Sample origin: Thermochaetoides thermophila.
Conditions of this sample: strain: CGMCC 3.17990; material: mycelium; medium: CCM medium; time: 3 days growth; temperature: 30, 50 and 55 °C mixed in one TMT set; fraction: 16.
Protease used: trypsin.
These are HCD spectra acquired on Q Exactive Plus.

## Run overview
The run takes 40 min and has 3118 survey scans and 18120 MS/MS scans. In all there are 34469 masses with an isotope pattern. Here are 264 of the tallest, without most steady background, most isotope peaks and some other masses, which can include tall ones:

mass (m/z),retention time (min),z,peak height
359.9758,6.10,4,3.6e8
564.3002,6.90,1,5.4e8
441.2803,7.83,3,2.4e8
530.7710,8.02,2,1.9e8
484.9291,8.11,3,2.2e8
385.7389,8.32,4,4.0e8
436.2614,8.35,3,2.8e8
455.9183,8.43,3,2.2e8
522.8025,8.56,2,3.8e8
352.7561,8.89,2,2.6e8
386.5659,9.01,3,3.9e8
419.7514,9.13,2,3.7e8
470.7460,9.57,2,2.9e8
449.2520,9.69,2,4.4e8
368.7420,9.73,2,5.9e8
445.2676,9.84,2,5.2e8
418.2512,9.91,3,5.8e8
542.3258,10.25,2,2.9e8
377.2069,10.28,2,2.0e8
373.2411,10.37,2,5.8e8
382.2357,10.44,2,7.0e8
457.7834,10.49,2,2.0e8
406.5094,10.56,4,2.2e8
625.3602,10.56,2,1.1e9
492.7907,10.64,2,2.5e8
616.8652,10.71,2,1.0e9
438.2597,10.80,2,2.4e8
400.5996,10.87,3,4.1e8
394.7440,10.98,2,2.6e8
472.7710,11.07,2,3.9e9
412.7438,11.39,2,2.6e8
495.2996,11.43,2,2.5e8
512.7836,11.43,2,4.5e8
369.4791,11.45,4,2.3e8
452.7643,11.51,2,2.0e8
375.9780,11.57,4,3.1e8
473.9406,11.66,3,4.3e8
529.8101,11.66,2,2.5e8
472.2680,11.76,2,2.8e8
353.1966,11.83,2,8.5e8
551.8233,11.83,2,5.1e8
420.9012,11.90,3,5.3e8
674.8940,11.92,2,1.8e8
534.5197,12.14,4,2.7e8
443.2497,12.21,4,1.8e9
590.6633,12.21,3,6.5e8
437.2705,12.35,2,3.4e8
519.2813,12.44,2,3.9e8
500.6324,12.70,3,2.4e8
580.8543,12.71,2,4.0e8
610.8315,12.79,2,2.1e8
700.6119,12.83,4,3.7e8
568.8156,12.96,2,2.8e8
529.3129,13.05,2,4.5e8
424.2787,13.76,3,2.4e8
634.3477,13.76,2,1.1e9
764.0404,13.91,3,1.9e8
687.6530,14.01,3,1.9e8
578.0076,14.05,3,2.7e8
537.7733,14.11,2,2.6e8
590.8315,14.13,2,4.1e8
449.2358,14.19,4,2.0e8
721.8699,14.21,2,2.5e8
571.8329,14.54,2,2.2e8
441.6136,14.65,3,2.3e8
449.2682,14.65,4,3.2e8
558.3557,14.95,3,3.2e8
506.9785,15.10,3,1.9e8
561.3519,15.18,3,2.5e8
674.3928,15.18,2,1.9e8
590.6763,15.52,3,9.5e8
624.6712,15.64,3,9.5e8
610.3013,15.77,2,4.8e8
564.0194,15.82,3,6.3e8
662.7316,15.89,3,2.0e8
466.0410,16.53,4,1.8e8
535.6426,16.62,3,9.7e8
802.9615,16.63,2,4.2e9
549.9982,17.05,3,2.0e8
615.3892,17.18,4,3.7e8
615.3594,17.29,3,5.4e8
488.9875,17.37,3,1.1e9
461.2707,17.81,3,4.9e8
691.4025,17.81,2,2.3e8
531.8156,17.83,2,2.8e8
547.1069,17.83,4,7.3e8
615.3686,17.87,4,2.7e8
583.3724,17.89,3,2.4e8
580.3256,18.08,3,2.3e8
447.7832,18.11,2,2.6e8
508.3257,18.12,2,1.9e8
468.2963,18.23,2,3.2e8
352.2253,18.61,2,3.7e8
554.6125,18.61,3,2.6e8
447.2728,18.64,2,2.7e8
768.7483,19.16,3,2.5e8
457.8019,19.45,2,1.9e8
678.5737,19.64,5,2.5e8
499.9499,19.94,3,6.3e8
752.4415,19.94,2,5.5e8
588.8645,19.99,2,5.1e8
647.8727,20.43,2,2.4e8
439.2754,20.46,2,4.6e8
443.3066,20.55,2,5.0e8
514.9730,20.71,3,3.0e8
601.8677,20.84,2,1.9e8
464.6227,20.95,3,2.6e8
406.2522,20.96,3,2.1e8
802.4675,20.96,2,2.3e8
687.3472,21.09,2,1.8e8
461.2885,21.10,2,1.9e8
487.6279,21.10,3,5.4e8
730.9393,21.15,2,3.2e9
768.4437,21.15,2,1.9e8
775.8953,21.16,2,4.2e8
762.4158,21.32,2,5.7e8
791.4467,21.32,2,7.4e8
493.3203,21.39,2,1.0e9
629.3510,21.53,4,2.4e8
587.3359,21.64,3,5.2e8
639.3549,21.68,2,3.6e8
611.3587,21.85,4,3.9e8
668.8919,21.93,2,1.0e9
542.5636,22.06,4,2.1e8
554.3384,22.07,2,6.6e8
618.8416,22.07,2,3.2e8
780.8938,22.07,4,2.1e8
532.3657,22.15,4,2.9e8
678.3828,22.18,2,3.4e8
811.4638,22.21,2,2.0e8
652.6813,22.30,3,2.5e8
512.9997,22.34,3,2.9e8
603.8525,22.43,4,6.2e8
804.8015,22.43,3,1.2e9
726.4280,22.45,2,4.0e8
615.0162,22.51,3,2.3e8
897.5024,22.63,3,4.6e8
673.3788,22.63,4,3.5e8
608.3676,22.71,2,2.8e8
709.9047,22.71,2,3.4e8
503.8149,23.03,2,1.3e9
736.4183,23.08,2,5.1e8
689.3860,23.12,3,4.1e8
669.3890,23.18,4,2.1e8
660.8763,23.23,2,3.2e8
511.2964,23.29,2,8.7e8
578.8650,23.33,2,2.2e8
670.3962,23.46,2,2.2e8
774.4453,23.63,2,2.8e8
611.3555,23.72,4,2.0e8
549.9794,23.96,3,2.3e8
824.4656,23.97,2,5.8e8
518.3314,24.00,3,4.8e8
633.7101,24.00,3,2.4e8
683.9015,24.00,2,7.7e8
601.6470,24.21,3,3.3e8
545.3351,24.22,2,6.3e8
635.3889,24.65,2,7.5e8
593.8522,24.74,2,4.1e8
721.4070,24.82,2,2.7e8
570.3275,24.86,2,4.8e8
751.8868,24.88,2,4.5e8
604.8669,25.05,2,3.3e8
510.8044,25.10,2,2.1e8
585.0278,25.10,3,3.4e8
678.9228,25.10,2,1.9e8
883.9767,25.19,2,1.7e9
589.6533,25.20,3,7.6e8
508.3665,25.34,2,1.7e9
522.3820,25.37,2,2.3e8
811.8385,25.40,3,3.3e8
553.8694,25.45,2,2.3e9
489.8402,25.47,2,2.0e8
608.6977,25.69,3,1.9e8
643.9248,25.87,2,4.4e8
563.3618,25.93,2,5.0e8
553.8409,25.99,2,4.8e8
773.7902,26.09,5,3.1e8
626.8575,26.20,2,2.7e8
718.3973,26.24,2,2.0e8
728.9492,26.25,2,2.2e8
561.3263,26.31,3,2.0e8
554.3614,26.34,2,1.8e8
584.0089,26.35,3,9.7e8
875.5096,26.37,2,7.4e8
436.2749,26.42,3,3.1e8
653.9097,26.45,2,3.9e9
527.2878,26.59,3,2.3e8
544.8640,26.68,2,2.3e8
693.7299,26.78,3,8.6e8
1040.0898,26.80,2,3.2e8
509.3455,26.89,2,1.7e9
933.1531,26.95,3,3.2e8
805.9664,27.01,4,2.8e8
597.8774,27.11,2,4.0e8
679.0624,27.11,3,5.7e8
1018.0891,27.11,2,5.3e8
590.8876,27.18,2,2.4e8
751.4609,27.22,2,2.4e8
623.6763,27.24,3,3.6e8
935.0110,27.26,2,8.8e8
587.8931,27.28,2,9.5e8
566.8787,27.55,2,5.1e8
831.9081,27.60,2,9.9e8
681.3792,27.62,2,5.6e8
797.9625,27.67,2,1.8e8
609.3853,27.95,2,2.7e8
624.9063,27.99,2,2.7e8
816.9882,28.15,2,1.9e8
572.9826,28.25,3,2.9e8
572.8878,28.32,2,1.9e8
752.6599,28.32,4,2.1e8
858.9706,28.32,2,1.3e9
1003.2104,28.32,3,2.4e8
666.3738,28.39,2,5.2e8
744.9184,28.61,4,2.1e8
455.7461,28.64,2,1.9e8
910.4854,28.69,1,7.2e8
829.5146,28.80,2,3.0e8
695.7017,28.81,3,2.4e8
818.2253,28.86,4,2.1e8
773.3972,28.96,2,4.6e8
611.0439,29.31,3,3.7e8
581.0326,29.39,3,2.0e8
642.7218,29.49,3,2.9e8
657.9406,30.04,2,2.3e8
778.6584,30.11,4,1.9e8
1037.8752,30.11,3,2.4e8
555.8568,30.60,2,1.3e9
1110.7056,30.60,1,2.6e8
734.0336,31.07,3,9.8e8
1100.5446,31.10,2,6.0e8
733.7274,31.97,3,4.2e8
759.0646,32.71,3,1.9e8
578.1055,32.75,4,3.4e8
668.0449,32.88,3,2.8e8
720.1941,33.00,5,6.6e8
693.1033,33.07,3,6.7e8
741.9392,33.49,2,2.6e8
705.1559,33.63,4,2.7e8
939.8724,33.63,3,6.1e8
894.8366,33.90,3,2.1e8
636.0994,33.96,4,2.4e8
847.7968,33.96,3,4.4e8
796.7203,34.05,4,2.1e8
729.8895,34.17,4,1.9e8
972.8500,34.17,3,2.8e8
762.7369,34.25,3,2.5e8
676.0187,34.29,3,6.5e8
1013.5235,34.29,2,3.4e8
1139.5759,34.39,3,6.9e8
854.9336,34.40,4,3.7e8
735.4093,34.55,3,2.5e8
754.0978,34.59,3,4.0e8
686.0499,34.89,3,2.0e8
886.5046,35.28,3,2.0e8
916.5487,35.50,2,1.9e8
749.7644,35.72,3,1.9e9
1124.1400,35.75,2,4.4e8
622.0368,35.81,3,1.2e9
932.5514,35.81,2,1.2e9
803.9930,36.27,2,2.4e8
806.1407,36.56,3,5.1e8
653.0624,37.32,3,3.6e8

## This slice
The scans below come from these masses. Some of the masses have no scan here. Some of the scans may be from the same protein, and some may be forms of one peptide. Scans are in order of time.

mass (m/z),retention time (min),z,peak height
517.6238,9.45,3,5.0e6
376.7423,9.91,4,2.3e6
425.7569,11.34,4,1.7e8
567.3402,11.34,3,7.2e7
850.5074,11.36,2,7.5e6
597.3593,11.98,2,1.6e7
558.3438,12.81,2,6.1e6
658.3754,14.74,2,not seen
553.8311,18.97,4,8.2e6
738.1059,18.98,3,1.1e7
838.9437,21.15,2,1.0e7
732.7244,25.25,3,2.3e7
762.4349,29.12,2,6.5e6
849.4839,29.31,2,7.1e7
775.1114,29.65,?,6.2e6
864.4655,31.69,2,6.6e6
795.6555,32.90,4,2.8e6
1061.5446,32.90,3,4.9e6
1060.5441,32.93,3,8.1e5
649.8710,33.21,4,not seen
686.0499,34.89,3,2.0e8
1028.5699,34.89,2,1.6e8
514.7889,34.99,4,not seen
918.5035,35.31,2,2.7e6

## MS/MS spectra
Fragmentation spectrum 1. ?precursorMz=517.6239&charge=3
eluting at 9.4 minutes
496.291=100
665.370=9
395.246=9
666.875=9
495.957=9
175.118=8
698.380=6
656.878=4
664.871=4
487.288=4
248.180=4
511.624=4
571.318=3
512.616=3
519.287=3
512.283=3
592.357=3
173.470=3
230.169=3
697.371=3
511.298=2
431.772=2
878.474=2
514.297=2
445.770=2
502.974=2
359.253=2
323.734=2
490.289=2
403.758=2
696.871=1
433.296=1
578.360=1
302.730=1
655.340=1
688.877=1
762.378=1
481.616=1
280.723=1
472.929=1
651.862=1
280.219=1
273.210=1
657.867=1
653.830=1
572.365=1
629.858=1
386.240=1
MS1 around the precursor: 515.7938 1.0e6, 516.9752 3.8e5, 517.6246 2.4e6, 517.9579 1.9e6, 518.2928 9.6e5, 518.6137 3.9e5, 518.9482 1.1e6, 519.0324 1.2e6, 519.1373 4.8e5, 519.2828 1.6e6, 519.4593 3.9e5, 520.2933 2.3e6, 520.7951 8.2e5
Explained peaks:
y1: 175.118
y4: 514.297
y6: 762.378
b3²⁺: 395.246
b4²⁺: 445.770
b5²⁺: 519.287
b8²⁺: 688.877
y4-H2O: 496.291
y6-CH4SO: 698.380
b3-H2O²⁺: 386.240
p-H2O³⁺: 511.624
whole tag: 230.169
Top candidate: [TMT6plex]-K[TMT6plex]SDTM[Oxidation]PLER 0.90
From: Reticulon-like protein (CTHT_0038600, G0S8M4, Chaetomium thermophilum)

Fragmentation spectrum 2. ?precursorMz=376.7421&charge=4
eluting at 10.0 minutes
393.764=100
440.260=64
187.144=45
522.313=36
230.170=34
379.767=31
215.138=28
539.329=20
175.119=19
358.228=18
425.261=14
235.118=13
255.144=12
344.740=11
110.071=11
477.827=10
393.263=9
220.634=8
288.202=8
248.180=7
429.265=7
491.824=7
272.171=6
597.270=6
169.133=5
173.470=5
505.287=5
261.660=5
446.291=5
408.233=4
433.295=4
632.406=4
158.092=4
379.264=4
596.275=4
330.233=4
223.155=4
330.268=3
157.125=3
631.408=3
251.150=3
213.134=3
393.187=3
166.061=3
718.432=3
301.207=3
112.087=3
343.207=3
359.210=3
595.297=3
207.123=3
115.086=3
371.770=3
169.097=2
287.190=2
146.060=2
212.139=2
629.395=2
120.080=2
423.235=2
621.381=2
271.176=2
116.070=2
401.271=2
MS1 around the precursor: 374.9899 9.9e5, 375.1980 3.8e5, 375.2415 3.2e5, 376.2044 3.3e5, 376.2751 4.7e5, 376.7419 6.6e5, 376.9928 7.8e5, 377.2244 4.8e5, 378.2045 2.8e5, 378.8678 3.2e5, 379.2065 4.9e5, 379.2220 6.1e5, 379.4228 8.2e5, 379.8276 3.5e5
Explained peaks:
y1: 175.119
y2: 288.202
y3: 425.261
y3²⁺: 213.134
y4: 522.313
y4²⁺: 261.660
y5: 621.381
y6: 718.432
b1: 287.190
b2: 358.228
b3: 429.265
b4²⁺: 393.764
b6²⁺: 491.824
y1-NH3: 158.092
y2-NH3: 271.176
y3-NH3: 408.233
y4-NH3: 505.287
a2: 330.233
a3: 401.271
immonium H: 110.071
immonium R-NH3: 112.087
whole tag: 230.170
Top candidate: [TMT6plex]-GAAK[TMT6plex]PVPHIR 0.99
From: Nucleoporin AMO1 (AMO1, G0S381, Chaetomium thermophilum)

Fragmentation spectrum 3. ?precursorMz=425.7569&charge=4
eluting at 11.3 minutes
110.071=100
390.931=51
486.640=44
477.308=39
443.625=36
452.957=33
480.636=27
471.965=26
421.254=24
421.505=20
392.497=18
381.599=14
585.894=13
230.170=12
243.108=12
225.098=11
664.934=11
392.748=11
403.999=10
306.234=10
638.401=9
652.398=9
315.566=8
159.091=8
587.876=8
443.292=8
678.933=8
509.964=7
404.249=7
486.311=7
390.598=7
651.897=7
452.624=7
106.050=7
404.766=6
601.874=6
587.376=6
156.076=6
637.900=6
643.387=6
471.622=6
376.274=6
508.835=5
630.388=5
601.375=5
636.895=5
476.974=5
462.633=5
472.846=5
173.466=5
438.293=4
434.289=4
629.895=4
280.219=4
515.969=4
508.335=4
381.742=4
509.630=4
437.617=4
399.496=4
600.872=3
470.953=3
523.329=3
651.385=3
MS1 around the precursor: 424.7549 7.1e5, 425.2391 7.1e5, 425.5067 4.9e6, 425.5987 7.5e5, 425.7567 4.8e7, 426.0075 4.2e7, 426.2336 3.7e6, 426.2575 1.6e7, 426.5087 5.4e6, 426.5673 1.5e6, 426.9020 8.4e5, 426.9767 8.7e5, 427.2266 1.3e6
Explained peaks:
y1: 106.050
y2: 243.108
b2²⁺: 472.846
b2³⁺: 315.566
b4²⁺: 585.894
b4³⁺: 390.931
b5²⁺: 678.933
b5³⁺: 452.957
b6³⁺: 486.640
y2-H2O: 225.098
p-H2O⁴⁺: 421.254
p-NH3⁴⁺: 421.505
immonium H: 110.071
immonium W: 159.091
whole tag: 230.170
Top candidate: [TMT6plex]-K[TMT6plex]K[TMT6plex]PEWTHS 0.85
From: Probable enoyl-CoA hydratase, mitochondrial (CTHT_0070770, G0SFG9, Chaetomium thermophilum)

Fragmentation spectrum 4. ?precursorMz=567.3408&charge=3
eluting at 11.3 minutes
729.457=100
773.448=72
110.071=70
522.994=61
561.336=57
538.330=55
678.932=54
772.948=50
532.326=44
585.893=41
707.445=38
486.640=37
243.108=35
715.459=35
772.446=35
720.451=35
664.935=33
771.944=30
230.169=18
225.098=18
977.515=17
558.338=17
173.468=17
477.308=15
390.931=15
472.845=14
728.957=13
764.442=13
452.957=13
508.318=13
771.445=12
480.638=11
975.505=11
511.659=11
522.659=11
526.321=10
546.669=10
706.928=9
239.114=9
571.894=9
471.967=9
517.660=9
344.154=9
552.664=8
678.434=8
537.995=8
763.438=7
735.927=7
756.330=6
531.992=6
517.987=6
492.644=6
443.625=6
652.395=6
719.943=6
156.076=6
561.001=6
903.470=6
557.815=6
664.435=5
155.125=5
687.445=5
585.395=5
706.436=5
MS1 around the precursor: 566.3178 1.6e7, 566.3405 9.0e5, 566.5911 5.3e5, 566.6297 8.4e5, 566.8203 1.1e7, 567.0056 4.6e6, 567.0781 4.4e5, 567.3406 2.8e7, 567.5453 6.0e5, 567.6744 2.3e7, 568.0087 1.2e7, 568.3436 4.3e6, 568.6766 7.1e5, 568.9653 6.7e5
The same neutral mass as scan 3, at another charge and at about the same time. Recurring here: scan 3's b2²⁺, b4²⁺, b5²⁺ and y2.
Explained peaks:
y2: 243.108
y3: 344.154
y6: 756.330
b2²⁺: 472.845
b4²⁺: 585.893
b5²⁺: 678.932
b6²⁺: 729.457
y2-H2O: 225.098
b6-H2O²⁺: 720.451
p-H2O³⁺: 561.336
immonium H: 110.071
whole tag: 230.169
Top candidate: [TMT6plex]-K[TMT6plex]K[TMT6plex]PEWTHS 0.95
From: Probable enoyl-CoA hydratase, mitochondrial (CTHT_0070770, G0SFG9, Chaetomium thermophilum)

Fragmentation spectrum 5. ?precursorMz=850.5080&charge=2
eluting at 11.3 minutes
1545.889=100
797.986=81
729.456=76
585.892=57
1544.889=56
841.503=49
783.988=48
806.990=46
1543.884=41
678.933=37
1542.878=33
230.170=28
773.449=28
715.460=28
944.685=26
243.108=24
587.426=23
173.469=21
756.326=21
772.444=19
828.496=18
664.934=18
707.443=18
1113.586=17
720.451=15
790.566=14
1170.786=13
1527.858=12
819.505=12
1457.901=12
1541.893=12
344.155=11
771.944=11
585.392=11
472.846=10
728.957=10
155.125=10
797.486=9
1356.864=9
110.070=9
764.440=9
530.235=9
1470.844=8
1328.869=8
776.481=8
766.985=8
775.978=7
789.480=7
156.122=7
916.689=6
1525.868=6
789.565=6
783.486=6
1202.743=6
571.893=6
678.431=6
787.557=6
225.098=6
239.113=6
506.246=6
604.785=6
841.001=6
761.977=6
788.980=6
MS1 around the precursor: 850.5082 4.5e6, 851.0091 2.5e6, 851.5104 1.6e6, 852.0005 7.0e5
The same neutral mass as scan 4, at another charge and at about the same time. Recurring here: scan 4's b4²⁺, b5²⁺, b6²⁺, y2, y3 and y6.
Explained peaks:
y2: 243.108
y3: 344.155
y4: 530.235
y6: 756.326
y7: 1113.586
b1: 587.426
b2: 944.685
b4: 1170.786
b4²⁺: 585.892
b5: 1356.864
b5²⁺: 678.933
b6: 1457.901
b6²⁺: 729.456
b7²⁺: 797.986
y2-H2O: 225.098
b6-H2O²⁺: 720.451
b7-H2O²⁺: 788.980
b7-NH3²⁺: 789.480
a2: 916.689
a5: 1328.869
p-H2O²⁺: 841.503
int. TH: 239.113
immonium H: 110.070
whole tag: 230.170
Top candidate: [TMT6plex]-K[TMT6plex]K[TMT6plex]PEWTHS 0.99
From: Probable enoyl-CoA hydratase, mitochondrial (CTHT_0070770, G0SFG9, Chaetomium thermophilum)

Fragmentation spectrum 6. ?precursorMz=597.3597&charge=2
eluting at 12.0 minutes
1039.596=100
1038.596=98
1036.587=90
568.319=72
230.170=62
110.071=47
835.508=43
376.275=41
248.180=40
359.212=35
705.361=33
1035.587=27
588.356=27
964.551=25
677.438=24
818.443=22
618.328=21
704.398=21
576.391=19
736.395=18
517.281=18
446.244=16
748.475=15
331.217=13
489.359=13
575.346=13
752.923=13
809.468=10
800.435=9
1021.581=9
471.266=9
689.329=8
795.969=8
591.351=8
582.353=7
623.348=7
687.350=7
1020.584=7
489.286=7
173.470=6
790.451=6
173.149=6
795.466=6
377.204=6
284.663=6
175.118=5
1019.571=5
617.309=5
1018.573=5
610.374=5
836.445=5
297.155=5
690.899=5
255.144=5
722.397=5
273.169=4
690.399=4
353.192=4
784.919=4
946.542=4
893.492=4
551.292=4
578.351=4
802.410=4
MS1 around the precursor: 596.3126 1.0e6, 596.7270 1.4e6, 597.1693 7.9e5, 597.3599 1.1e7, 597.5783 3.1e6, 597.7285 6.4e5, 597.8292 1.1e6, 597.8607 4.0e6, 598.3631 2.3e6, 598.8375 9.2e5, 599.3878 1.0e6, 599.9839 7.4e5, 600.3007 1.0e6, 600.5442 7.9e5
Explained peaks:
y1: 376.275
y2: 489.359
y3: 576.391
y4: 677.438
y5: 748.475
y6: 835.508
b1: 359.212
b2: 446.244
b3: 517.281
b4: 618.328
b5: 705.361
b6: 818.443
b5-H2O: 687.350
b6-H2O: 800.435
a1: 331.217
a3: 489.286
a6: 790.451
p-H2O²⁺: 588.356
whole tag: 230.170
Top candidate: [TMT6plex]-ESATSIK[TMT6plex] 0.99
From: Coatomer subunit beta' (CTHT_0037490, G0S7Y9, Chaetomium thermophilum)

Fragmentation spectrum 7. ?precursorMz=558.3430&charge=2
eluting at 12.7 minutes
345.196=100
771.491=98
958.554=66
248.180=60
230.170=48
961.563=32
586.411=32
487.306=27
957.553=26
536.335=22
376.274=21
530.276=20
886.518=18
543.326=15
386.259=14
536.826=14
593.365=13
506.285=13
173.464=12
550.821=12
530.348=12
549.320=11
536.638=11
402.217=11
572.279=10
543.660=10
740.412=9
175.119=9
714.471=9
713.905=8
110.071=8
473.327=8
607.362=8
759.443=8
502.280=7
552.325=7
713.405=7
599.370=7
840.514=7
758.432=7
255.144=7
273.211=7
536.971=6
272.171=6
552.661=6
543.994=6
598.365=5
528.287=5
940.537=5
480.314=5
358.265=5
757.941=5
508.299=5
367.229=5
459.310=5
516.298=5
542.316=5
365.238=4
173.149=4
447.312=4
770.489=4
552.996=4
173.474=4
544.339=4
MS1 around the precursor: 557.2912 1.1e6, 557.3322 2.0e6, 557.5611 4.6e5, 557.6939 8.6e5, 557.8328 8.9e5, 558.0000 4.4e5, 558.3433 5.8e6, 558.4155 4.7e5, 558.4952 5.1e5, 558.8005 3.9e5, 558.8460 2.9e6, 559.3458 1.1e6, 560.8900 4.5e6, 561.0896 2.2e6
Explained peaks:
y1: 376.274
y3: 586.411
y5: 714.471
y6: 771.491
b1: 345.196
b2: 402.217
b4: 530.276
b6: 740.412
y1-H2O: 358.265
a4: 502.280
whole tag: 230.170
Top candidate: [TMT6plex]-N[Deamidated]GGAPLK[TMT6plex] 0.90
From: Reticulon-like protein (CTHT_0038600, G0S8M4, Chaetomium thermophilum)

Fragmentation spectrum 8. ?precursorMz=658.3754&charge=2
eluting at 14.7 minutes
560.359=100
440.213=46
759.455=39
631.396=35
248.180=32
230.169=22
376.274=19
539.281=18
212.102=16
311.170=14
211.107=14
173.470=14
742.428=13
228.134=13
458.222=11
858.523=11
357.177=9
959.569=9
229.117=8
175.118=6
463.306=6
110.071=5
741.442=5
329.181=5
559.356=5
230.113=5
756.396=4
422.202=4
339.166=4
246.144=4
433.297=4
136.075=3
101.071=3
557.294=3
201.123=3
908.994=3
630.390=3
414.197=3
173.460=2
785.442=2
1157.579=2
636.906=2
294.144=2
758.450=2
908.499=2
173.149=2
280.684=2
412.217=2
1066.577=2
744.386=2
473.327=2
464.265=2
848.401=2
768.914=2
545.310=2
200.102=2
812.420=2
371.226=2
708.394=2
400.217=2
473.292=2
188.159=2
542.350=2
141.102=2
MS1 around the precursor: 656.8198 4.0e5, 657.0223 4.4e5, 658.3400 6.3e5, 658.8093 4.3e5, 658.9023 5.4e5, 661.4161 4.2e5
Explained peaks:
y1: 376.274
y2: 463.306
y3: 560.359
y4: 631.396
y5: 759.455
y6: 858.523
y7: 959.569
b2: 229.117
b3: 357.177
b4: 458.222
b5: 557.294
y3-H2O: 542.350
y5-H2O: 741.442
y5-NH3: 742.428
y5-H2O²⁺: 371.226
b2-H2O: 211.107
b3-H2O: 339.166
b4-H2O: 440.213
b5-H2O: 539.281
a2: 201.123
a3: 329.181
int. QA: 200.102
int. QT-H2O: 212.102
int. VQ: 228.134
int. QT: 230.113
int. TVQA: 400.217
immonium Q: 101.071
whole tag: 230.169
Top candidate: [Acetyl]-SVQTVQAPSK[TMT6plex] 0.99
From: Uncharacterized protein (CTHT_0033770, G0S5V6, Chaetomium thermophilum)

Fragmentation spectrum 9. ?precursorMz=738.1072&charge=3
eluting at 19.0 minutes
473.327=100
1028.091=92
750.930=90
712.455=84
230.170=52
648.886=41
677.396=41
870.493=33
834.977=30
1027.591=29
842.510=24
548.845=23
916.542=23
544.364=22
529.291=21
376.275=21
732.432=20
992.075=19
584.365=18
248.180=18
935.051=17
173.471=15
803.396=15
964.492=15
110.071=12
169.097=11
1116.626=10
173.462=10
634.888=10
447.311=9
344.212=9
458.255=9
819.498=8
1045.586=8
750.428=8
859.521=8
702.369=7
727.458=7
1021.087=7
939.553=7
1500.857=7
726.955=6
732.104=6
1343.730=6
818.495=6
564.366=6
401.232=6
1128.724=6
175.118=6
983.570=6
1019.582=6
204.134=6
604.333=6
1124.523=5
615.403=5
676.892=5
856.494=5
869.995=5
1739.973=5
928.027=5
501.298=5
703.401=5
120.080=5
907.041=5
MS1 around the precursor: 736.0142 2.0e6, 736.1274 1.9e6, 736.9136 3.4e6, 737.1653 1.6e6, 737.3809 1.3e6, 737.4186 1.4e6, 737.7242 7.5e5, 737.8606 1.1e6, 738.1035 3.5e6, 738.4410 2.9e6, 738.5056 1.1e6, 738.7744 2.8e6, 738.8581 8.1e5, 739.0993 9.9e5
Explained peaks:
y1: 376.275
y2: 473.327
y3: 544.364
y4: 615.403
y5: 712.455
y6: 859.521
y7: 916.542
y8: 1045.586
y9: 1116.626
y12²⁺: 842.510
y15²⁺: 935.051
b1: 344.212
b2: 401.232
b3: 458.255
b4: 529.291
b7²⁺: 548.845
b8²⁺: 584.365
b9²⁺: 648.886
b10²⁺: 677.396
b11: 1500.857
b11²⁺: 750.930
b13²⁺: 834.977
b14: 1739.973
b14²⁺: 870.493
a4: 501.298
p-H2O³⁺: 732.104
p-NH3³⁺: 732.432
int. AP: 169.097
immonium F: 120.080
whole tag: 230.170
Top candidate: [TMT6plex]-NGGAPLK[TMT6plex]AEGFPAAPK[TMT6plex] 0.99
From: Reticulon-like protein (CTHT_0038600, G0S8M4, Chaetomium thermophilum)

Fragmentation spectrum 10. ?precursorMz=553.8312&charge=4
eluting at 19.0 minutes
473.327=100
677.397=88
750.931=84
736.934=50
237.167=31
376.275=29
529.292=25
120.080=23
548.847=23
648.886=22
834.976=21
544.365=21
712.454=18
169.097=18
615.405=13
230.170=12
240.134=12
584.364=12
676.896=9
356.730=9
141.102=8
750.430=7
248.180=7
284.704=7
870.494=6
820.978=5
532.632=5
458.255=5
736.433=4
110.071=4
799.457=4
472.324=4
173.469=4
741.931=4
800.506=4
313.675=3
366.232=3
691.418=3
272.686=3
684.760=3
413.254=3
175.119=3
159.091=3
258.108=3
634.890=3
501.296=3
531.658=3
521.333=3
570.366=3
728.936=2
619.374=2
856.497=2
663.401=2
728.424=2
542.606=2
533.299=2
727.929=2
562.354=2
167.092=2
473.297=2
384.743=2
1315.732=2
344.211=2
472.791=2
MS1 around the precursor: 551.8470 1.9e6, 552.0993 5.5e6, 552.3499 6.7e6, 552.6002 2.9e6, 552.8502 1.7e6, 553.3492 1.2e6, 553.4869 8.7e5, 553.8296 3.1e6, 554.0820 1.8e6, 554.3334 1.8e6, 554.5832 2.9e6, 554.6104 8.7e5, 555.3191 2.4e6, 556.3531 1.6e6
The same neutral mass as scan 9, in a different charge state and at about the same time. The peaks in common include scan 9's b11²⁺, b13²⁺, b14²⁺, y1, y2, y3, y4 and y5.
Explained peaks:
y1: 376.275
y2: 473.327
y2²⁺: 237.167
y3: 544.365
y3²⁺: 272.686
y4: 615.405
y5: 712.454
y5²⁺: 356.730
b1: 344.211
b3: 458.255
b4: 529.292
b7²⁺: 548.847
b8²⁺: 584.364
b9²⁺: 648.886
b10²⁺: 677.397
b11²⁺: 750.931
b12²⁺: 799.457
b13²⁺: 834.976
b14²⁺: 870.494
y10-NH3²⁺: 728.936
b11-H2O²⁺: 741.931
a4: 501.296
int. AP-CO: 141.102
int. AP: 169.097
int. PAA: 240.134
int. AEG: 258.108
immonium F: 120.080
whole tag: 230.170
Top candidate: [TMT6plex]-NGGAPLK[TMT6plex]AEGFPAAPK[TMT6plex] 0.99
From: Reticulon-like protein (CTHT_0038600, G0S8M4, Chaetomium thermophilum)

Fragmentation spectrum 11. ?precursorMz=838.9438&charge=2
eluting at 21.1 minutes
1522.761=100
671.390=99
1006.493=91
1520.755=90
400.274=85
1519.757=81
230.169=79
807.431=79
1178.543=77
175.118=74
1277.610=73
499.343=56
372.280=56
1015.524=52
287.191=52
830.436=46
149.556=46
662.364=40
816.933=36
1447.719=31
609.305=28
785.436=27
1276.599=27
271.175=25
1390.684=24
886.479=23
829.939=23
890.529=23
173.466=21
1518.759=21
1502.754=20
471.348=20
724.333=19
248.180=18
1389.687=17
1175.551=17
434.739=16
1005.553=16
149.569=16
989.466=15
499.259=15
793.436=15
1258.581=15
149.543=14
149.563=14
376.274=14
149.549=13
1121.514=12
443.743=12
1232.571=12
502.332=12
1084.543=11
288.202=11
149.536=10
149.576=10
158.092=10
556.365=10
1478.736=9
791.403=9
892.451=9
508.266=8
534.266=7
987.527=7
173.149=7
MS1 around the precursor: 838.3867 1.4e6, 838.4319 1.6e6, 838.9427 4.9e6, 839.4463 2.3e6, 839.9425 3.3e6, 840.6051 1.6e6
Explained peaks:
y1: 175.118
y2: 288.202
y4: 502.332
y5: 662.364
y6: 791.403
y7: 892.451
y8: 1006.493
y9: 1121.514
y10: 1178.543
y11: 1277.610
y12: 1390.684
b1: 287.191
b2: 400.274
b3: 499.343
b4: 556.365
b5: 671.390
b6: 785.436
b7: 886.479
b8: 1015.524
b9: 1175.551
b10: 1276.599
b11: 1389.687
b12: 1502.754
y1-NH3: 158.092
y2-NH3: 271.175
y8-NH3: 989.466
b10-H2O: 1258.581
a2: 372.280
a3: 471.348
a8: 987.527
p-H2O²⁺: 829.939
p-NH3²⁺: 830.436
whole tag: 230.169
Top candidate: [TMT6plex]-GLVGDNTEC[Carbamidomethyl]TILR 0.99
From: Uncharacterized protein (CTHT_0034830, G0S6G4, Chaetomium thermophilum)

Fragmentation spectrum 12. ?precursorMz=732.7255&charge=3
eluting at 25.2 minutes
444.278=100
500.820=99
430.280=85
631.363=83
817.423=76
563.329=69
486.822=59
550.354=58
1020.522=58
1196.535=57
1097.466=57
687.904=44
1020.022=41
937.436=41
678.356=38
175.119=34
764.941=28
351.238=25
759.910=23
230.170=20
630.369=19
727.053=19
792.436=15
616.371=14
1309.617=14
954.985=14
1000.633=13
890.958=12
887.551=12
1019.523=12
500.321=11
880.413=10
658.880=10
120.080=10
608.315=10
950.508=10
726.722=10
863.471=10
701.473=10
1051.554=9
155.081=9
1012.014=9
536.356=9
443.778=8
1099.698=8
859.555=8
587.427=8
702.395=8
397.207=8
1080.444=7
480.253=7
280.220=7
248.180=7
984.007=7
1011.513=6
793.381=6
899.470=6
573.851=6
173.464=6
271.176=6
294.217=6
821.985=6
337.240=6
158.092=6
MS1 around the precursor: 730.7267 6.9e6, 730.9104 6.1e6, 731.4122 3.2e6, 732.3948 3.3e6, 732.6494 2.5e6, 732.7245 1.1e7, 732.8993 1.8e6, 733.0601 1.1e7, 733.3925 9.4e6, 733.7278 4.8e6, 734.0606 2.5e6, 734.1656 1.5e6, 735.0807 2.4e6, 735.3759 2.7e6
Explained peaks:
y1: 175.119
y4: 563.329
y5: 678.356
y6: 793.381
y7: 880.413
y8: 937.436
y9: 1097.466
y10: 1196.535
y11: 1309.617
b1: 587.427
b1²⁺: 294.217
b2: 701.473
b2²⁺: 351.238
b3: 887.551
b3²⁺: 444.278
b4: 1000.633
b4²⁺: 500.820
b5: 1099.698
b5²⁺: 550.354
b6²⁺: 630.369
b7²⁺: 658.880
b8²⁺: 702.395
b9²⁺: 759.910
b10²⁺: 817.423
b11²⁺: 890.958
b12²⁺: 954.985
y1-NH3: 158.092
y2-NH3: 271.176
y9-NH3: 1080.444
a3: 859.555
p-H2O³⁺: 726.722
p-NH3³⁺: 727.053
immonium F: 120.080
whole tag: 230.170
Top candidate: [TMT6plex]-K[TMT6plex]NWIVC[Carbamidomethyl]GSDDFQIR 0.99
From: Coatomer subunit beta' (CTHT_0037490, G0S7Y9, Chaetomium thermophilum)

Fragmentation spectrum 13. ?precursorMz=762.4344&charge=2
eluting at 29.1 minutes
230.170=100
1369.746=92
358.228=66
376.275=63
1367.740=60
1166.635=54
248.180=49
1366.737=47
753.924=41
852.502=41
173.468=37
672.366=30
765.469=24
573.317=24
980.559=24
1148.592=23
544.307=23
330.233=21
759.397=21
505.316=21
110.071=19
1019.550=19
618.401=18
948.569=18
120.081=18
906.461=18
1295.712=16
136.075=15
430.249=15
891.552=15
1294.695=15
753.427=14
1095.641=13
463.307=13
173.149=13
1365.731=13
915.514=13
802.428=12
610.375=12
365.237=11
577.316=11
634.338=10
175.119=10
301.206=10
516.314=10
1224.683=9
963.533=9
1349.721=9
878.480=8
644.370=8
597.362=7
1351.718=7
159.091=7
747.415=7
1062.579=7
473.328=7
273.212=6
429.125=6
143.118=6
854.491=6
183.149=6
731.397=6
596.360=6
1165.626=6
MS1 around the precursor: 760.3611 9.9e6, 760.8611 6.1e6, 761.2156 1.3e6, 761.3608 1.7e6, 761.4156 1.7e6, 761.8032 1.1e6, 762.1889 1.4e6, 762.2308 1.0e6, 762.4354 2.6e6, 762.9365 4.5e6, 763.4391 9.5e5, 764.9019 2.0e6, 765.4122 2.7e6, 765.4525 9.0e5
Explained peaks:
y1: 376.275
y2: 505.316
y3: 618.401
y4: 765.469
y5: 852.502
y6: 980.559
y7: 1166.635
b1: 358.228
b2: 544.307
b3: 672.366
b4: 759.397
b5: 906.461
b6: 1019.550
b7: 1148.592
y6-NH3: 963.533
a1: 330.233
a2: 516.314
a3: 644.370
a4: 731.397
p-H2O²⁺: 753.427
p-NH3²⁺: 753.924
immonium F: 120.081
immonium W: 159.091
whole tag: 230.170
Top candidate: [TMT6plex]-QWQSFLEK[TMT6plex] 0.99
From: Nucleoporin AMO1 (AMO1, G0S381, Chaetomium thermophilum)
Further peaks fit a co-eluting peptide: [TMT6plex]-AEFGPALFSK[TMT6plex] [z=2] - b2 430.249, y2 463.307, b3 577.316, y3 610.375, b4 634.338, b6 802.428, y6 891.552, b7 915.514, y7 948.569, b8 1062.579, y8 1095.641, y9 1224.683

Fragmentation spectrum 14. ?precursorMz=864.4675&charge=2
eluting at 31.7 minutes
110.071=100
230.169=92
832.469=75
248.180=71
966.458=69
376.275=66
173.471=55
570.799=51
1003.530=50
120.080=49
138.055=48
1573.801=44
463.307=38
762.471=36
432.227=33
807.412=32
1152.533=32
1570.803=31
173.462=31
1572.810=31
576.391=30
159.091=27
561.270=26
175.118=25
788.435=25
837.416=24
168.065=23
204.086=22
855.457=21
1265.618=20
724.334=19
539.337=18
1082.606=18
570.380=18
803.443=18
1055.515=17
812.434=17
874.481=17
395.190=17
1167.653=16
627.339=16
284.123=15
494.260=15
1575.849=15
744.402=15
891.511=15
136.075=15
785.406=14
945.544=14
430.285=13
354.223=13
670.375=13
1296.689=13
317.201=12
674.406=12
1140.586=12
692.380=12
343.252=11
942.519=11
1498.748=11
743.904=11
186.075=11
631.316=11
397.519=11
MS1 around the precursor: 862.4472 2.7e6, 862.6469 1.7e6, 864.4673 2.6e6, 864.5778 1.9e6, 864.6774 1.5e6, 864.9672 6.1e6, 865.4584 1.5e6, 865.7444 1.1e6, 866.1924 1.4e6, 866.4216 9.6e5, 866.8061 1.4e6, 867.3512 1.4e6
Explained peaks:
y1: 376.275
y2: 463.307
y3: 576.391
y4: 762.471
y5: 891.511
y7: 1167.653
y8: 1296.689
b1: 317.201
b2: 432.227
b3: 561.270
b4: 724.334
b5: 837.416
b6: 966.458
b7: 1152.533
b8: 1265.618
y5-NH3: 874.481
p-H2O²⁺: 855.457
immonium Y: 136.075
immonium W: 159.091
whole tag: 230.169
Top candidate: [TMT6plex]-SDEYLEWLSK[TMT6plex] 0.99
From: tRNA-dihydrouridine(47) synthase [NAD(P)(+)] (CTHT_0058200, G0SCR9, Chaetomium thermophilum)

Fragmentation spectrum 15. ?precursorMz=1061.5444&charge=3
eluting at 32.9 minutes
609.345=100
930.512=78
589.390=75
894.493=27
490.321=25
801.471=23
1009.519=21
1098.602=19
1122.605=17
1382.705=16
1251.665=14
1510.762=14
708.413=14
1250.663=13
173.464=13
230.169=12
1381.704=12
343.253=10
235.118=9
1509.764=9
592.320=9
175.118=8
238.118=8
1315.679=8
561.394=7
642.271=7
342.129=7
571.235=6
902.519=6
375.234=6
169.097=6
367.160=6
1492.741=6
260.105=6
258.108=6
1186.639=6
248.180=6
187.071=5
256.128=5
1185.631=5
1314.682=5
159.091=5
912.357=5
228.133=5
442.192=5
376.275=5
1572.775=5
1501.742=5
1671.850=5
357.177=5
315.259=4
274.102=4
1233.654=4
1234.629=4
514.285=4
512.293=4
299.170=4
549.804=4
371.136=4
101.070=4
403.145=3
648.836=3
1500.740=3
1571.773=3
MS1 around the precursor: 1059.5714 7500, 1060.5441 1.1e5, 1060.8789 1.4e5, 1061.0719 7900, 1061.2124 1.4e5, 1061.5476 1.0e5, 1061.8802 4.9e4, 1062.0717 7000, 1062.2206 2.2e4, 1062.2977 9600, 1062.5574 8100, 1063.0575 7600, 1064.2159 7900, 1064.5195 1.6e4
Explained peaks:
y1: 175.118
y3: 375.234
y4: 512.293
y5: 609.345
y6: 708.413
y7: 894.493
y8: 1009.519
y9: 1122.605
y10: 1250.663
y11: 1381.704
y12: 1509.764
b1: 343.253
b2: 490.321
b3: 589.390
b5: 801.471
b6: 930.512
b8: 1098.602
b9: 1185.631
b10: 1314.682
b12: 1500.740
b13: 1571.773
y5-NH3: 592.320
y12-NH3: 1492.741
a1: 315.259
a3: 561.394
a6: 902.519
int. PA: 169.097
int. EG: 187.071
int. VQ: 228.133
int. PH: 235.118
int. PAS-H2O: 238.118
int. PAS: 256.128
int. GEA: 258.108
int. QM: 260.105
int. SEG: 274.102
int. AVQ: 299.170
int. PDE: 342.129
int. QLD: 357.177
int. SEGE: 403.145
int. PASEG: 442.192
int. PASEGE: 571.235
immonium Q: 101.070
immonium W: 159.091
whole tag: 230.169
b9 isotope: 1186.639
y10 isotope: 1251.665
b10 isotope: 1315.679
y11 isotope: 1382.705
b12 isotope: 1501.742
y12 isotope: 1510.762
b13 isotope: 1572.775
Top candidate: [TMT6plex]-LFVPDEPASEGEAVQMQLDWVPHSLR at M+3 0.99
From: F-box domain-containing protein (CTHT_0006740, G0RYH8, Chaetomium thermophilum)

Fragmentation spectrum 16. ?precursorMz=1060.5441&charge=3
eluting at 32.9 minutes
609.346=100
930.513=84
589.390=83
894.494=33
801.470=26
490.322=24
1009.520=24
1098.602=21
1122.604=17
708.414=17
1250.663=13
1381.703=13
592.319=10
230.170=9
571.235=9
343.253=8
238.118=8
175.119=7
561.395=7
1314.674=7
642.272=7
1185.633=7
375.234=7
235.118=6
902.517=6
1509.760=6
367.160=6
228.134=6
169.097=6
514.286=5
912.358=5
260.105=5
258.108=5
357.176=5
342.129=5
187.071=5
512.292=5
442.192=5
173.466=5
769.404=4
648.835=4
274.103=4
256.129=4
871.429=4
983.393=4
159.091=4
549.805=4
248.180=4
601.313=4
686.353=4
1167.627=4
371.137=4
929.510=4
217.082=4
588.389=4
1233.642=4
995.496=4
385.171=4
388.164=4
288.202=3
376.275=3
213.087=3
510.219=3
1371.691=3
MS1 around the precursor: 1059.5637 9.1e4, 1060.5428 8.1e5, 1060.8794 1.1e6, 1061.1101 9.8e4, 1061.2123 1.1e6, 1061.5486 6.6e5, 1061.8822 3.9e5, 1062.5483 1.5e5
Explained peaks:
y1: 175.119
y2: 288.202
y3: 375.234
y4: 512.292
y5: 609.346
y6: 708.414
y7: 894.494
y8: 1009.520
y9: 1122.604
y10: 1250.663
y11: 1381.703
y12: 1509.760
b1: 343.253
b2: 490.322
b3: 589.390
b5: 801.470
b6: 930.513
b8: 1098.602
b9: 1185.633
b10: 1314.674
b11: 1371.691
y5-NH3: 592.319
y10-NH3: 1233.642
b9-H2O: 1167.627
a3: 561.395
a6: 902.517
int. PA: 169.097
int. EG: 187.071
int. PD: 213.087
int. SE: 217.082
int. VQ: 228.134
int. PH: 235.118
int. PAS-H2O: 238.118
int. PAS: 256.129
int. GEA: 258.108
int. QM: 260.105
int. SEG: 274.103
int. PDE: 342.129
int. QLD: 357.176
int. EPAS: 385.171
int. QMQ: 388.164
int. PASEG: 442.192
int. PDEPA: 510.219
int. PASEGE: 571.235
immonium W: 159.091
whole tag: 230.170
Top candidate: [TMT6plex]-LFVPDEPASEGEAVQMQLDWVPHSLR 0.90
From: F-box domain-containing protein (CTHT_0006740, G0RYH8, Chaetomium thermophilum)

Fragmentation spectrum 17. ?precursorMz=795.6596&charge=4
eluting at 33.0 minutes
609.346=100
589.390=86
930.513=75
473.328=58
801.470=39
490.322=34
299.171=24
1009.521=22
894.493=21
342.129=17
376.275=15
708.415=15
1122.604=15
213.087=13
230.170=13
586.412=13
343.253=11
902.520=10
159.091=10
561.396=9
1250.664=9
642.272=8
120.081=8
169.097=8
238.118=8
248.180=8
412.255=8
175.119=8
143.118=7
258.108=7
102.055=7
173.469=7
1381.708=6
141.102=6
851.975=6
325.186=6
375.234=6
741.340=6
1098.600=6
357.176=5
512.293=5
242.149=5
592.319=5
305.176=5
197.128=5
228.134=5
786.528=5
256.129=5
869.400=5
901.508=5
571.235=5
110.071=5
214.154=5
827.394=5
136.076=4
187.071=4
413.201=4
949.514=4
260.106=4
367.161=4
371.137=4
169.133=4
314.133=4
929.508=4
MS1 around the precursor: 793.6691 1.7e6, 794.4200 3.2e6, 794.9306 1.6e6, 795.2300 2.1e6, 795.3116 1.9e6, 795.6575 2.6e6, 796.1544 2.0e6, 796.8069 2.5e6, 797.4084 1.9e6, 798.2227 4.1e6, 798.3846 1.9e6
The same neutral mass as scan 16, in a different charge state and at about the same time. The peaks in common include that scan's y4, y5, y6, y7, y8, y9, y10 and y11.
Explained peaks:
y1: 175.119
y3: 375.234
y4: 512.293
y5: 609.346
y5²⁺: 305.176
y6: 708.415
y7: 894.493
y8: 1009.521
y9: 1122.604
y10: 1250.664
y11: 1381.708
b1: 343.253
b2: 490.322
b3: 589.390
b5: 801.470
b6: 930.513
b8: 1098.600
y5-NH3: 592.319
a3: 561.396
a6: 902.520
int. PA-CO: 141.102
int. PA: 169.097
int. VP-CO: 169.133
int. EG: 187.071
int. VP: 197.128
int. PD: 213.087
int. QL-CO: 214.154
int. VQ: 228.134
int. PAS-H2O: 238.118
int. QL: 242.149
int. PAS: 256.129
int. GEA: 258.108
int. QM: 260.106
int. AVQ: 299.171
int. PDE: 342.129
int. QLD: 357.176
int. PASEGE: 571.235
immonium E: 102.055
immonium H: 110.071
immonium F: 120.081
immonium W: 159.091
whole tag: 230.170
Top candidate: [TMT6plex]-LFVPDEPASEGEAVQMQLDWVPHSLR 0.90
From: F-box domain-containing protein (CTHT_0006740, G0RYH8, Chaetomium thermophilum)

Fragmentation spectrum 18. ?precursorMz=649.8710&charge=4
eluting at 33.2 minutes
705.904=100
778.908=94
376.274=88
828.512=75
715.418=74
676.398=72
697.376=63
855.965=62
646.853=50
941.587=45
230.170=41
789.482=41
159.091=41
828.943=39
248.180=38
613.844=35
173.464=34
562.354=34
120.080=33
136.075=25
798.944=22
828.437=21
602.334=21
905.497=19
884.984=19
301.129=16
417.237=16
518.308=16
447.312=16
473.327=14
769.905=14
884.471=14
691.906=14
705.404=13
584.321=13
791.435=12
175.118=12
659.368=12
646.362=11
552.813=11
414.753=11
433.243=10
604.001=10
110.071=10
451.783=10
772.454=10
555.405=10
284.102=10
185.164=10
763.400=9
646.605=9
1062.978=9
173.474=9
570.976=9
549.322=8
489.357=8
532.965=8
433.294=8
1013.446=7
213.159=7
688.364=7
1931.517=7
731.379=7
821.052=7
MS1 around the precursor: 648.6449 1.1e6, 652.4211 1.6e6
Explained peaks:
y1: 376.274
y2: 447.312
y6²⁺: 451.783
y8²⁺: 552.813
y10²⁺: 646.853
y11²⁺: 697.376
y12²⁺: 778.908
y13²⁺: 828.437
y14²⁺: 884.984
b4: 602.334
b5: 715.418
b7: 941.587
y12-H2O²⁺: 769.905
b4-H2O: 584.321
int. LV-CO: 185.164
int. LV: 213.159
immonium Y: 136.075
whole tag: 230.170
y13²⁺ isotope: 828.943
Top candidate: [TMT6plex]-DLGSLLLVYTSTSDREGLAK[TMT6plex] 0.99
From: Coatomer subunit beta' (CTHT_0037490, G0S7Y9, Chaetomium thermophilum)

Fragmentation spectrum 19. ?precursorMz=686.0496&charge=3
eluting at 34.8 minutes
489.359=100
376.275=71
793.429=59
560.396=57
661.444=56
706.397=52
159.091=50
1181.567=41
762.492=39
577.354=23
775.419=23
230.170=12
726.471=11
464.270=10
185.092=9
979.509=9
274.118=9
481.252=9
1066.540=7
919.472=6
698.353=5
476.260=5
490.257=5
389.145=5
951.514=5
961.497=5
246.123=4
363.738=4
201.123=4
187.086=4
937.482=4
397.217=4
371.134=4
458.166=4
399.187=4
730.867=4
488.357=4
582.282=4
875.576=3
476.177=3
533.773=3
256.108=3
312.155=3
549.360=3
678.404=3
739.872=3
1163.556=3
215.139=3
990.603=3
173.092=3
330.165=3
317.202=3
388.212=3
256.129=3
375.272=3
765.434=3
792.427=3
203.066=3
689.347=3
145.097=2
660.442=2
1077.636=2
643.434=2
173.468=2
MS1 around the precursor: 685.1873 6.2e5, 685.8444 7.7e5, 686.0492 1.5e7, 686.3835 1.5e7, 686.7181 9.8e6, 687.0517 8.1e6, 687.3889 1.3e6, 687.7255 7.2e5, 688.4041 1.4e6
Explained peaks:
y1: 376.275
y2: 489.359
y3: 560.396
y4: 661.444
y5: 762.492
y6: 875.576
y7: 990.603
y8: 1077.636
b1: 317.202
b2: 464.270
b3: 577.354
b4: 706.397
b5: 793.429
b6: 979.509
b7: 1066.540
b8: 1181.567
y4-H2O: 643.434
b5-H2O: 775.419
b6-H2O: 961.497
b8-H2O: 1163.556
a3: 549.360
a4: 678.404
a5: 765.434
a6: 951.514
int. TA-CO: 145.097
int. TA: 173.092
int. SD: 203.066
int. LT: 215.139
int. SW-CO: 246.123
int. SW-H2O: 256.108
int. SW: 274.118
int. IES-H2O: 312.155
int. IES: 330.165
int. WSD-H2O: 371.134
int. WSD: 389.145
int. SWSD: 476.177
immonium W: 159.091
whole tag: 230.170
Top candidate: [TMT6plex]-SFIESWSDLTTALK[TMT6plex] 0.99
From: Probable enoyl-CoA hydratase, mitochondrial (CTHT_0070770, G0SFG9, Chaetomium thermophilum)

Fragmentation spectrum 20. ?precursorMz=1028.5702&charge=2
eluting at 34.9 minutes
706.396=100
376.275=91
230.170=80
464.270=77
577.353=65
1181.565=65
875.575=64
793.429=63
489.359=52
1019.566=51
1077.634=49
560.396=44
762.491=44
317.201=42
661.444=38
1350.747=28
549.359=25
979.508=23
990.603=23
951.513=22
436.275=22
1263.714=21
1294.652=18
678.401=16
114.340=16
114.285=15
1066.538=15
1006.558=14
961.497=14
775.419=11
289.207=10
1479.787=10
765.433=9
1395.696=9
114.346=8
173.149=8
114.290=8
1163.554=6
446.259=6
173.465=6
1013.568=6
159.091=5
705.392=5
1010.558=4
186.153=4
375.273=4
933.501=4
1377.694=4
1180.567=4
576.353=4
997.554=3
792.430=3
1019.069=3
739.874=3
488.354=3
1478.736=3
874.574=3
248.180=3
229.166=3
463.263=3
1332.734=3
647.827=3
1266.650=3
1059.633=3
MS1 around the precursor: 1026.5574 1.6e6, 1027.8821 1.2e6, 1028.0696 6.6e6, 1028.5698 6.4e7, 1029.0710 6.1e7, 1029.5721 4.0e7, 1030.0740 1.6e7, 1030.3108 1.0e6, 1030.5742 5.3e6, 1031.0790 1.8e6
The same neutral mass as scan 19, at another charge and at about the same time. Recurring here: that scan's y1, y2, y3, y4, y5, y6, y7 and y8.
Explained peaks:
y1: 376.275
y2: 489.359
y3: 560.396
y4: 661.444
y5: 762.491
y6: 875.575
y7: 990.603
y8: 1077.634
y9: 1263.714
y10: 1350.747
y11: 1479.787
b1: 317.201
b2: 464.270
b3: 577.353
b4: 706.396
b5: 793.429
b6: 979.508
b7: 1066.538
b8: 1181.565
b9: 1294.652
b10: 1395.696
y8-H2O: 1059.633
y10-H2O: 1332.734
b2-H2O: 446.259
b5-H2O: 775.419
b6-H2O: 961.497
b8-H2O: 1163.554
b10-H2O: 1377.694
b11-H2O: 1478.736
a1: 289.207
a2: 436.275
a3: 549.359
a4: 678.401
a5: 765.433
a6: 951.513
a9: 1266.650
p-H2O²⁺: 1019.566
immonium W: 159.091
whole tag: 230.170
Top candidate: [TMT6plex]-SFIESWSDLTTALK[TMT6plex] 0.99
From: Probable enoyl-CoA hydratase, mitochondrial (CTHT_0070770, G0SFG9, Chaetomium thermophilum)

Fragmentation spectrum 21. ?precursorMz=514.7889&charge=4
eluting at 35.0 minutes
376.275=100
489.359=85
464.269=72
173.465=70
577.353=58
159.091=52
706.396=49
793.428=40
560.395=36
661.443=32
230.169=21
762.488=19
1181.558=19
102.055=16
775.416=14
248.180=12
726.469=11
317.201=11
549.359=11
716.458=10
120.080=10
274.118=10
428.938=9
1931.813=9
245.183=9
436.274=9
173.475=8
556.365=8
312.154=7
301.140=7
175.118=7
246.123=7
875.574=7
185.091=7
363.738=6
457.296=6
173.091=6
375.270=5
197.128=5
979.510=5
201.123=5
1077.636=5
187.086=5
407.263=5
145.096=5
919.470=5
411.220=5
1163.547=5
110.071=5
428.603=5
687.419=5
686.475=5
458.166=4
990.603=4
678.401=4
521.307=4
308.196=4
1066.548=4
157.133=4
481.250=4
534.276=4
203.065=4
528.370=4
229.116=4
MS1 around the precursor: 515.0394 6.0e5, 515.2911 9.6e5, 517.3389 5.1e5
The same neutral mass as scan 19, at another charge and at about the same time. Recurring here: that scan's y1, y2, y3, y4, y5, y6, y7 and y8.
Explained peaks:
y1: 376.275
y2: 489.359
y2²⁺: 245.183
y3: 560.395
y4: 661.443
y5: 762.488
y6: 875.574
y7: 990.603
y8: 1077.636
b1: 317.201
b2: 464.269
b3: 577.353
b4: 706.396
b5: 793.428
b6: 979.510
b7: 1066.548
b8: 1181.558
b5-H2O: 775.416
b8-H2O: 1163.547
a2: 436.274
a3: 549.359
a4: 678.401
int. TA-CO: 145.096
int. TA: 173.091
int. DL-CO: 201.123
int. SD: 203.065
int. DL: 229.116
int. SW-CO: 246.123
int. SW: 274.118
immonium E: 102.055
immonium F: 120.080
immonium W: 159.091
whole tag: 230.169
Top candidate: [TMT6plex]-SFIESWSDLTTALK[TMT6plex] 0.99
From: Probable enoyl-CoA hydratase, mitochondrial (CTHT_0070770, G0SFG9, Chaetomium thermophilum)

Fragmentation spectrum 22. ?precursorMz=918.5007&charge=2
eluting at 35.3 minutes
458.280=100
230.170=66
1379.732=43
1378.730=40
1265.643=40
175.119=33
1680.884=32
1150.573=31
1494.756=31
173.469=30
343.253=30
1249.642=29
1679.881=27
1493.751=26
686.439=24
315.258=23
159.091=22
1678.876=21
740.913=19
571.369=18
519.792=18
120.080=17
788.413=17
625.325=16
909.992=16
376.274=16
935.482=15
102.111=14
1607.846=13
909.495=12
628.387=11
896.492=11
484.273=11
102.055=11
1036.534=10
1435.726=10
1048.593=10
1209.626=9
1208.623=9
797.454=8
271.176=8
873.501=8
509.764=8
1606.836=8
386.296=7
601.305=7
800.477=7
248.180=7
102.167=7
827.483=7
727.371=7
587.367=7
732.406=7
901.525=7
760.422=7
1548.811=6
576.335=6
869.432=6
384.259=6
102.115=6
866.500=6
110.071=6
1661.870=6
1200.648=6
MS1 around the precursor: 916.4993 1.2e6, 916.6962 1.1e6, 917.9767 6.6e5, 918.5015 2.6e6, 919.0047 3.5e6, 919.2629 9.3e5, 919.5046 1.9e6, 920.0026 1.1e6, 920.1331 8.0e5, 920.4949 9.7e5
Explained peaks:
y1: 175.119
y4: 587.367
y5: 686.439
y6: 800.477
y7: 901.525
y8: 1048.593
y9: 1208.623
y10: 1265.643
y11: 1378.730
y12: 1493.751
b1: 343.253
b2: 458.280
b3: 571.369
b4: 628.387
b5: 788.413
b6: 935.482
b7: 1036.534
b8: 1150.573
b9: 1249.642
b10: 1435.726
b11: 1548.811
b12: 1661.870
y2-NH3: 271.176
y3-NH3: 384.259
a1: 315.258
a5: 760.422
p-H2O²⁺: 909.495
p-NH3²⁺: 909.992
immonium F: 120.080
immonium W: 159.091
whole tag: 230.170
y9 isotope: 1209.626
y11 isotope: 1379.732
y12 isotope: 1494.756
Top candidate: [TMT6plex]-LDIGC[Carbamidomethyl]FTNVWILR 0.99
From: Putative mitochondrial 40s ribosomal protein (CTHT_0014780, G0S1T8, Chaetomium thermophilum)

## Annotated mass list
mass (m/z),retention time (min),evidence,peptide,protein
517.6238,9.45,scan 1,[TMT6plex]-K[TMT6plex]SDTM[Oxidation]PLER,Reticulon-like protein (G0S8M4)
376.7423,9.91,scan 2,[TMT6plex]-GAAK[TMT6plex]PVPHIR,AMO1
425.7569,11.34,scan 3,[TMT6plex]-K[TMT6plex]K[TMT6plex]PEWTHS,"Probable enoyl-CoA hydratase, mitochondrial (G0SFG9)"
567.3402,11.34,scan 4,[TMT6plex]-K[TMT6plex]K[TMT6plex]PEWTHS,"Probable enoyl-CoA hydratase, mitochondrial (G0SFG9)"
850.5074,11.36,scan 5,[TMT6plex]-K[TMT6plex]K[TMT6plex]PEWTHS,"Probable enoyl-CoA hydratase, mitochondrial (G0SFG9)"
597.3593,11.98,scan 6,[TMT6plex]-ESATSIK[TMT6plex],Coatomer subunit beta' (G0S7Y9)
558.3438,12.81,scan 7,[TMT6plex]-N[Deamidated]GGAPLK[TMT6plex],Reticulon-like protein (G0S8M4)
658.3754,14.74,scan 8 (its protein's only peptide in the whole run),[Acetyl]-SVQTVQAPSK[TMT6plex],Uncharacterized protein (G0S5V6) (rests on one peptide)
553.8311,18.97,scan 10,[TMT6plex]-NGGAPLK[TMT6plex]AEGFPAAPK[TMT6plex],Reticulon-like protein (G0S8M4)
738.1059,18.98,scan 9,[TMT6plex]-NGGAPLK[TMT6plex]AEGFPAAPK[TMT6plex],Reticulon-like protein (G0S8M4)
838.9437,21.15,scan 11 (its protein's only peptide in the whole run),[TMT6plex]-GLVGDNTEC[Carbamidomethyl]TILR,Uncharacterized protein (G0S6G4) (rests on one peptide)
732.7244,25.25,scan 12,[TMT6plex]-K[TMT6plex]NWIVC[Carbamidomethyl]GSDDFQIR,Coatomer subunit beta' (G0S7Y9)
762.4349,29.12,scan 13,[TMT6plex]-QWQSFLEK[TMT6plex],AMO1
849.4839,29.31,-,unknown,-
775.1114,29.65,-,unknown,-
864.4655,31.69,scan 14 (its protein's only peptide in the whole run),[TMT6plex]-SDEYLEWLSK[TMT6plex],tRNA-dihydrouridine(47) synthase [NAD(P)(+)] (G0SCR9) (rests on one peptide)
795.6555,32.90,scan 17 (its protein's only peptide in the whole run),[TMT6plex]-LFVPDEPASEGEAVQMQLDWVPHSLR,F-box domain-containing protein (G0RYH8) (rests on one peptide)
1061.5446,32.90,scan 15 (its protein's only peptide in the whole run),[TMT6plex]-LFVPDEPASEGEAVQMQLDWVPHSLR at M+3,F-box domain-containing protein (G0RYH8) (rests on one peptide)
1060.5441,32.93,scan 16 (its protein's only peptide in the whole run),[TMT6plex]-LFVPDEPASEGEAVQMQLDWVPHSLR,F-box domain-containing protein (G0RYH8) (rests on one peptide)
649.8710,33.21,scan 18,[TMT6plex]-DLGSLLLVYTSTSDREGLAK[TMT6plex],Coatomer subunit beta' (G0S7Y9)
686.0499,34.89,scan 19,[TMT6plex]-SFIESWSDLTTALK[TMT6plex],"Probable enoyl-CoA hydratase, mitochondrial (G0SFG9)"
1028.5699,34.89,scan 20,[TMT6plex]-SFIESWSDLTTALK[TMT6plex],"Probable enoyl-CoA hydratase, mitochondrial (G0SFG9)"
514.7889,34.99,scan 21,[TMT6plex]-SFIESWSDLTTALK[TMT6plex],"Probable enoyl-CoA hydratase, mitochondrial (G0SFG9)"
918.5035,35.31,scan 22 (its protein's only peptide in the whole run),[TMT6plex]-LDIGC[Carbamidomethyl]FTNVWILR,Putative mitochondrial 40s ribosomal protein (G0S1T8) (rests on one peptide)

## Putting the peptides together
- Scans 1, 7, 9 and 10: 3 peptides of Reticulon-like protein (CTHT_0038600, G0S8M4, Chaetomium thermophilum). These scans cover residues 79-87 and 309-324 of its 358 residues.
- Scans 2 and 13: 2 peptides of Nucleoporin AMO1 (AMO1, G0S381, Chaetomium thermophilum). These scans cover residues 482-491 and 529-536 of its 557 residues.
- Scans 3, 4, 5, 19, 20 and 21: 2 peptides of Probable enoyl-CoA hydratase, mitochondrial (CTHT_0070770, G0SFG9, Chaetomium thermophilum). These scans cover residues 115-128 and 285-292 of its 292 residues.
- Scans 6, 12 and 18: 3 peptides of Coatomer subunit beta' (CTHT_0037490, G0S7Y9, Chaetomium thermophilum). These scans cover residues 67-80, 406-412 and 694-713 of its 833 residues.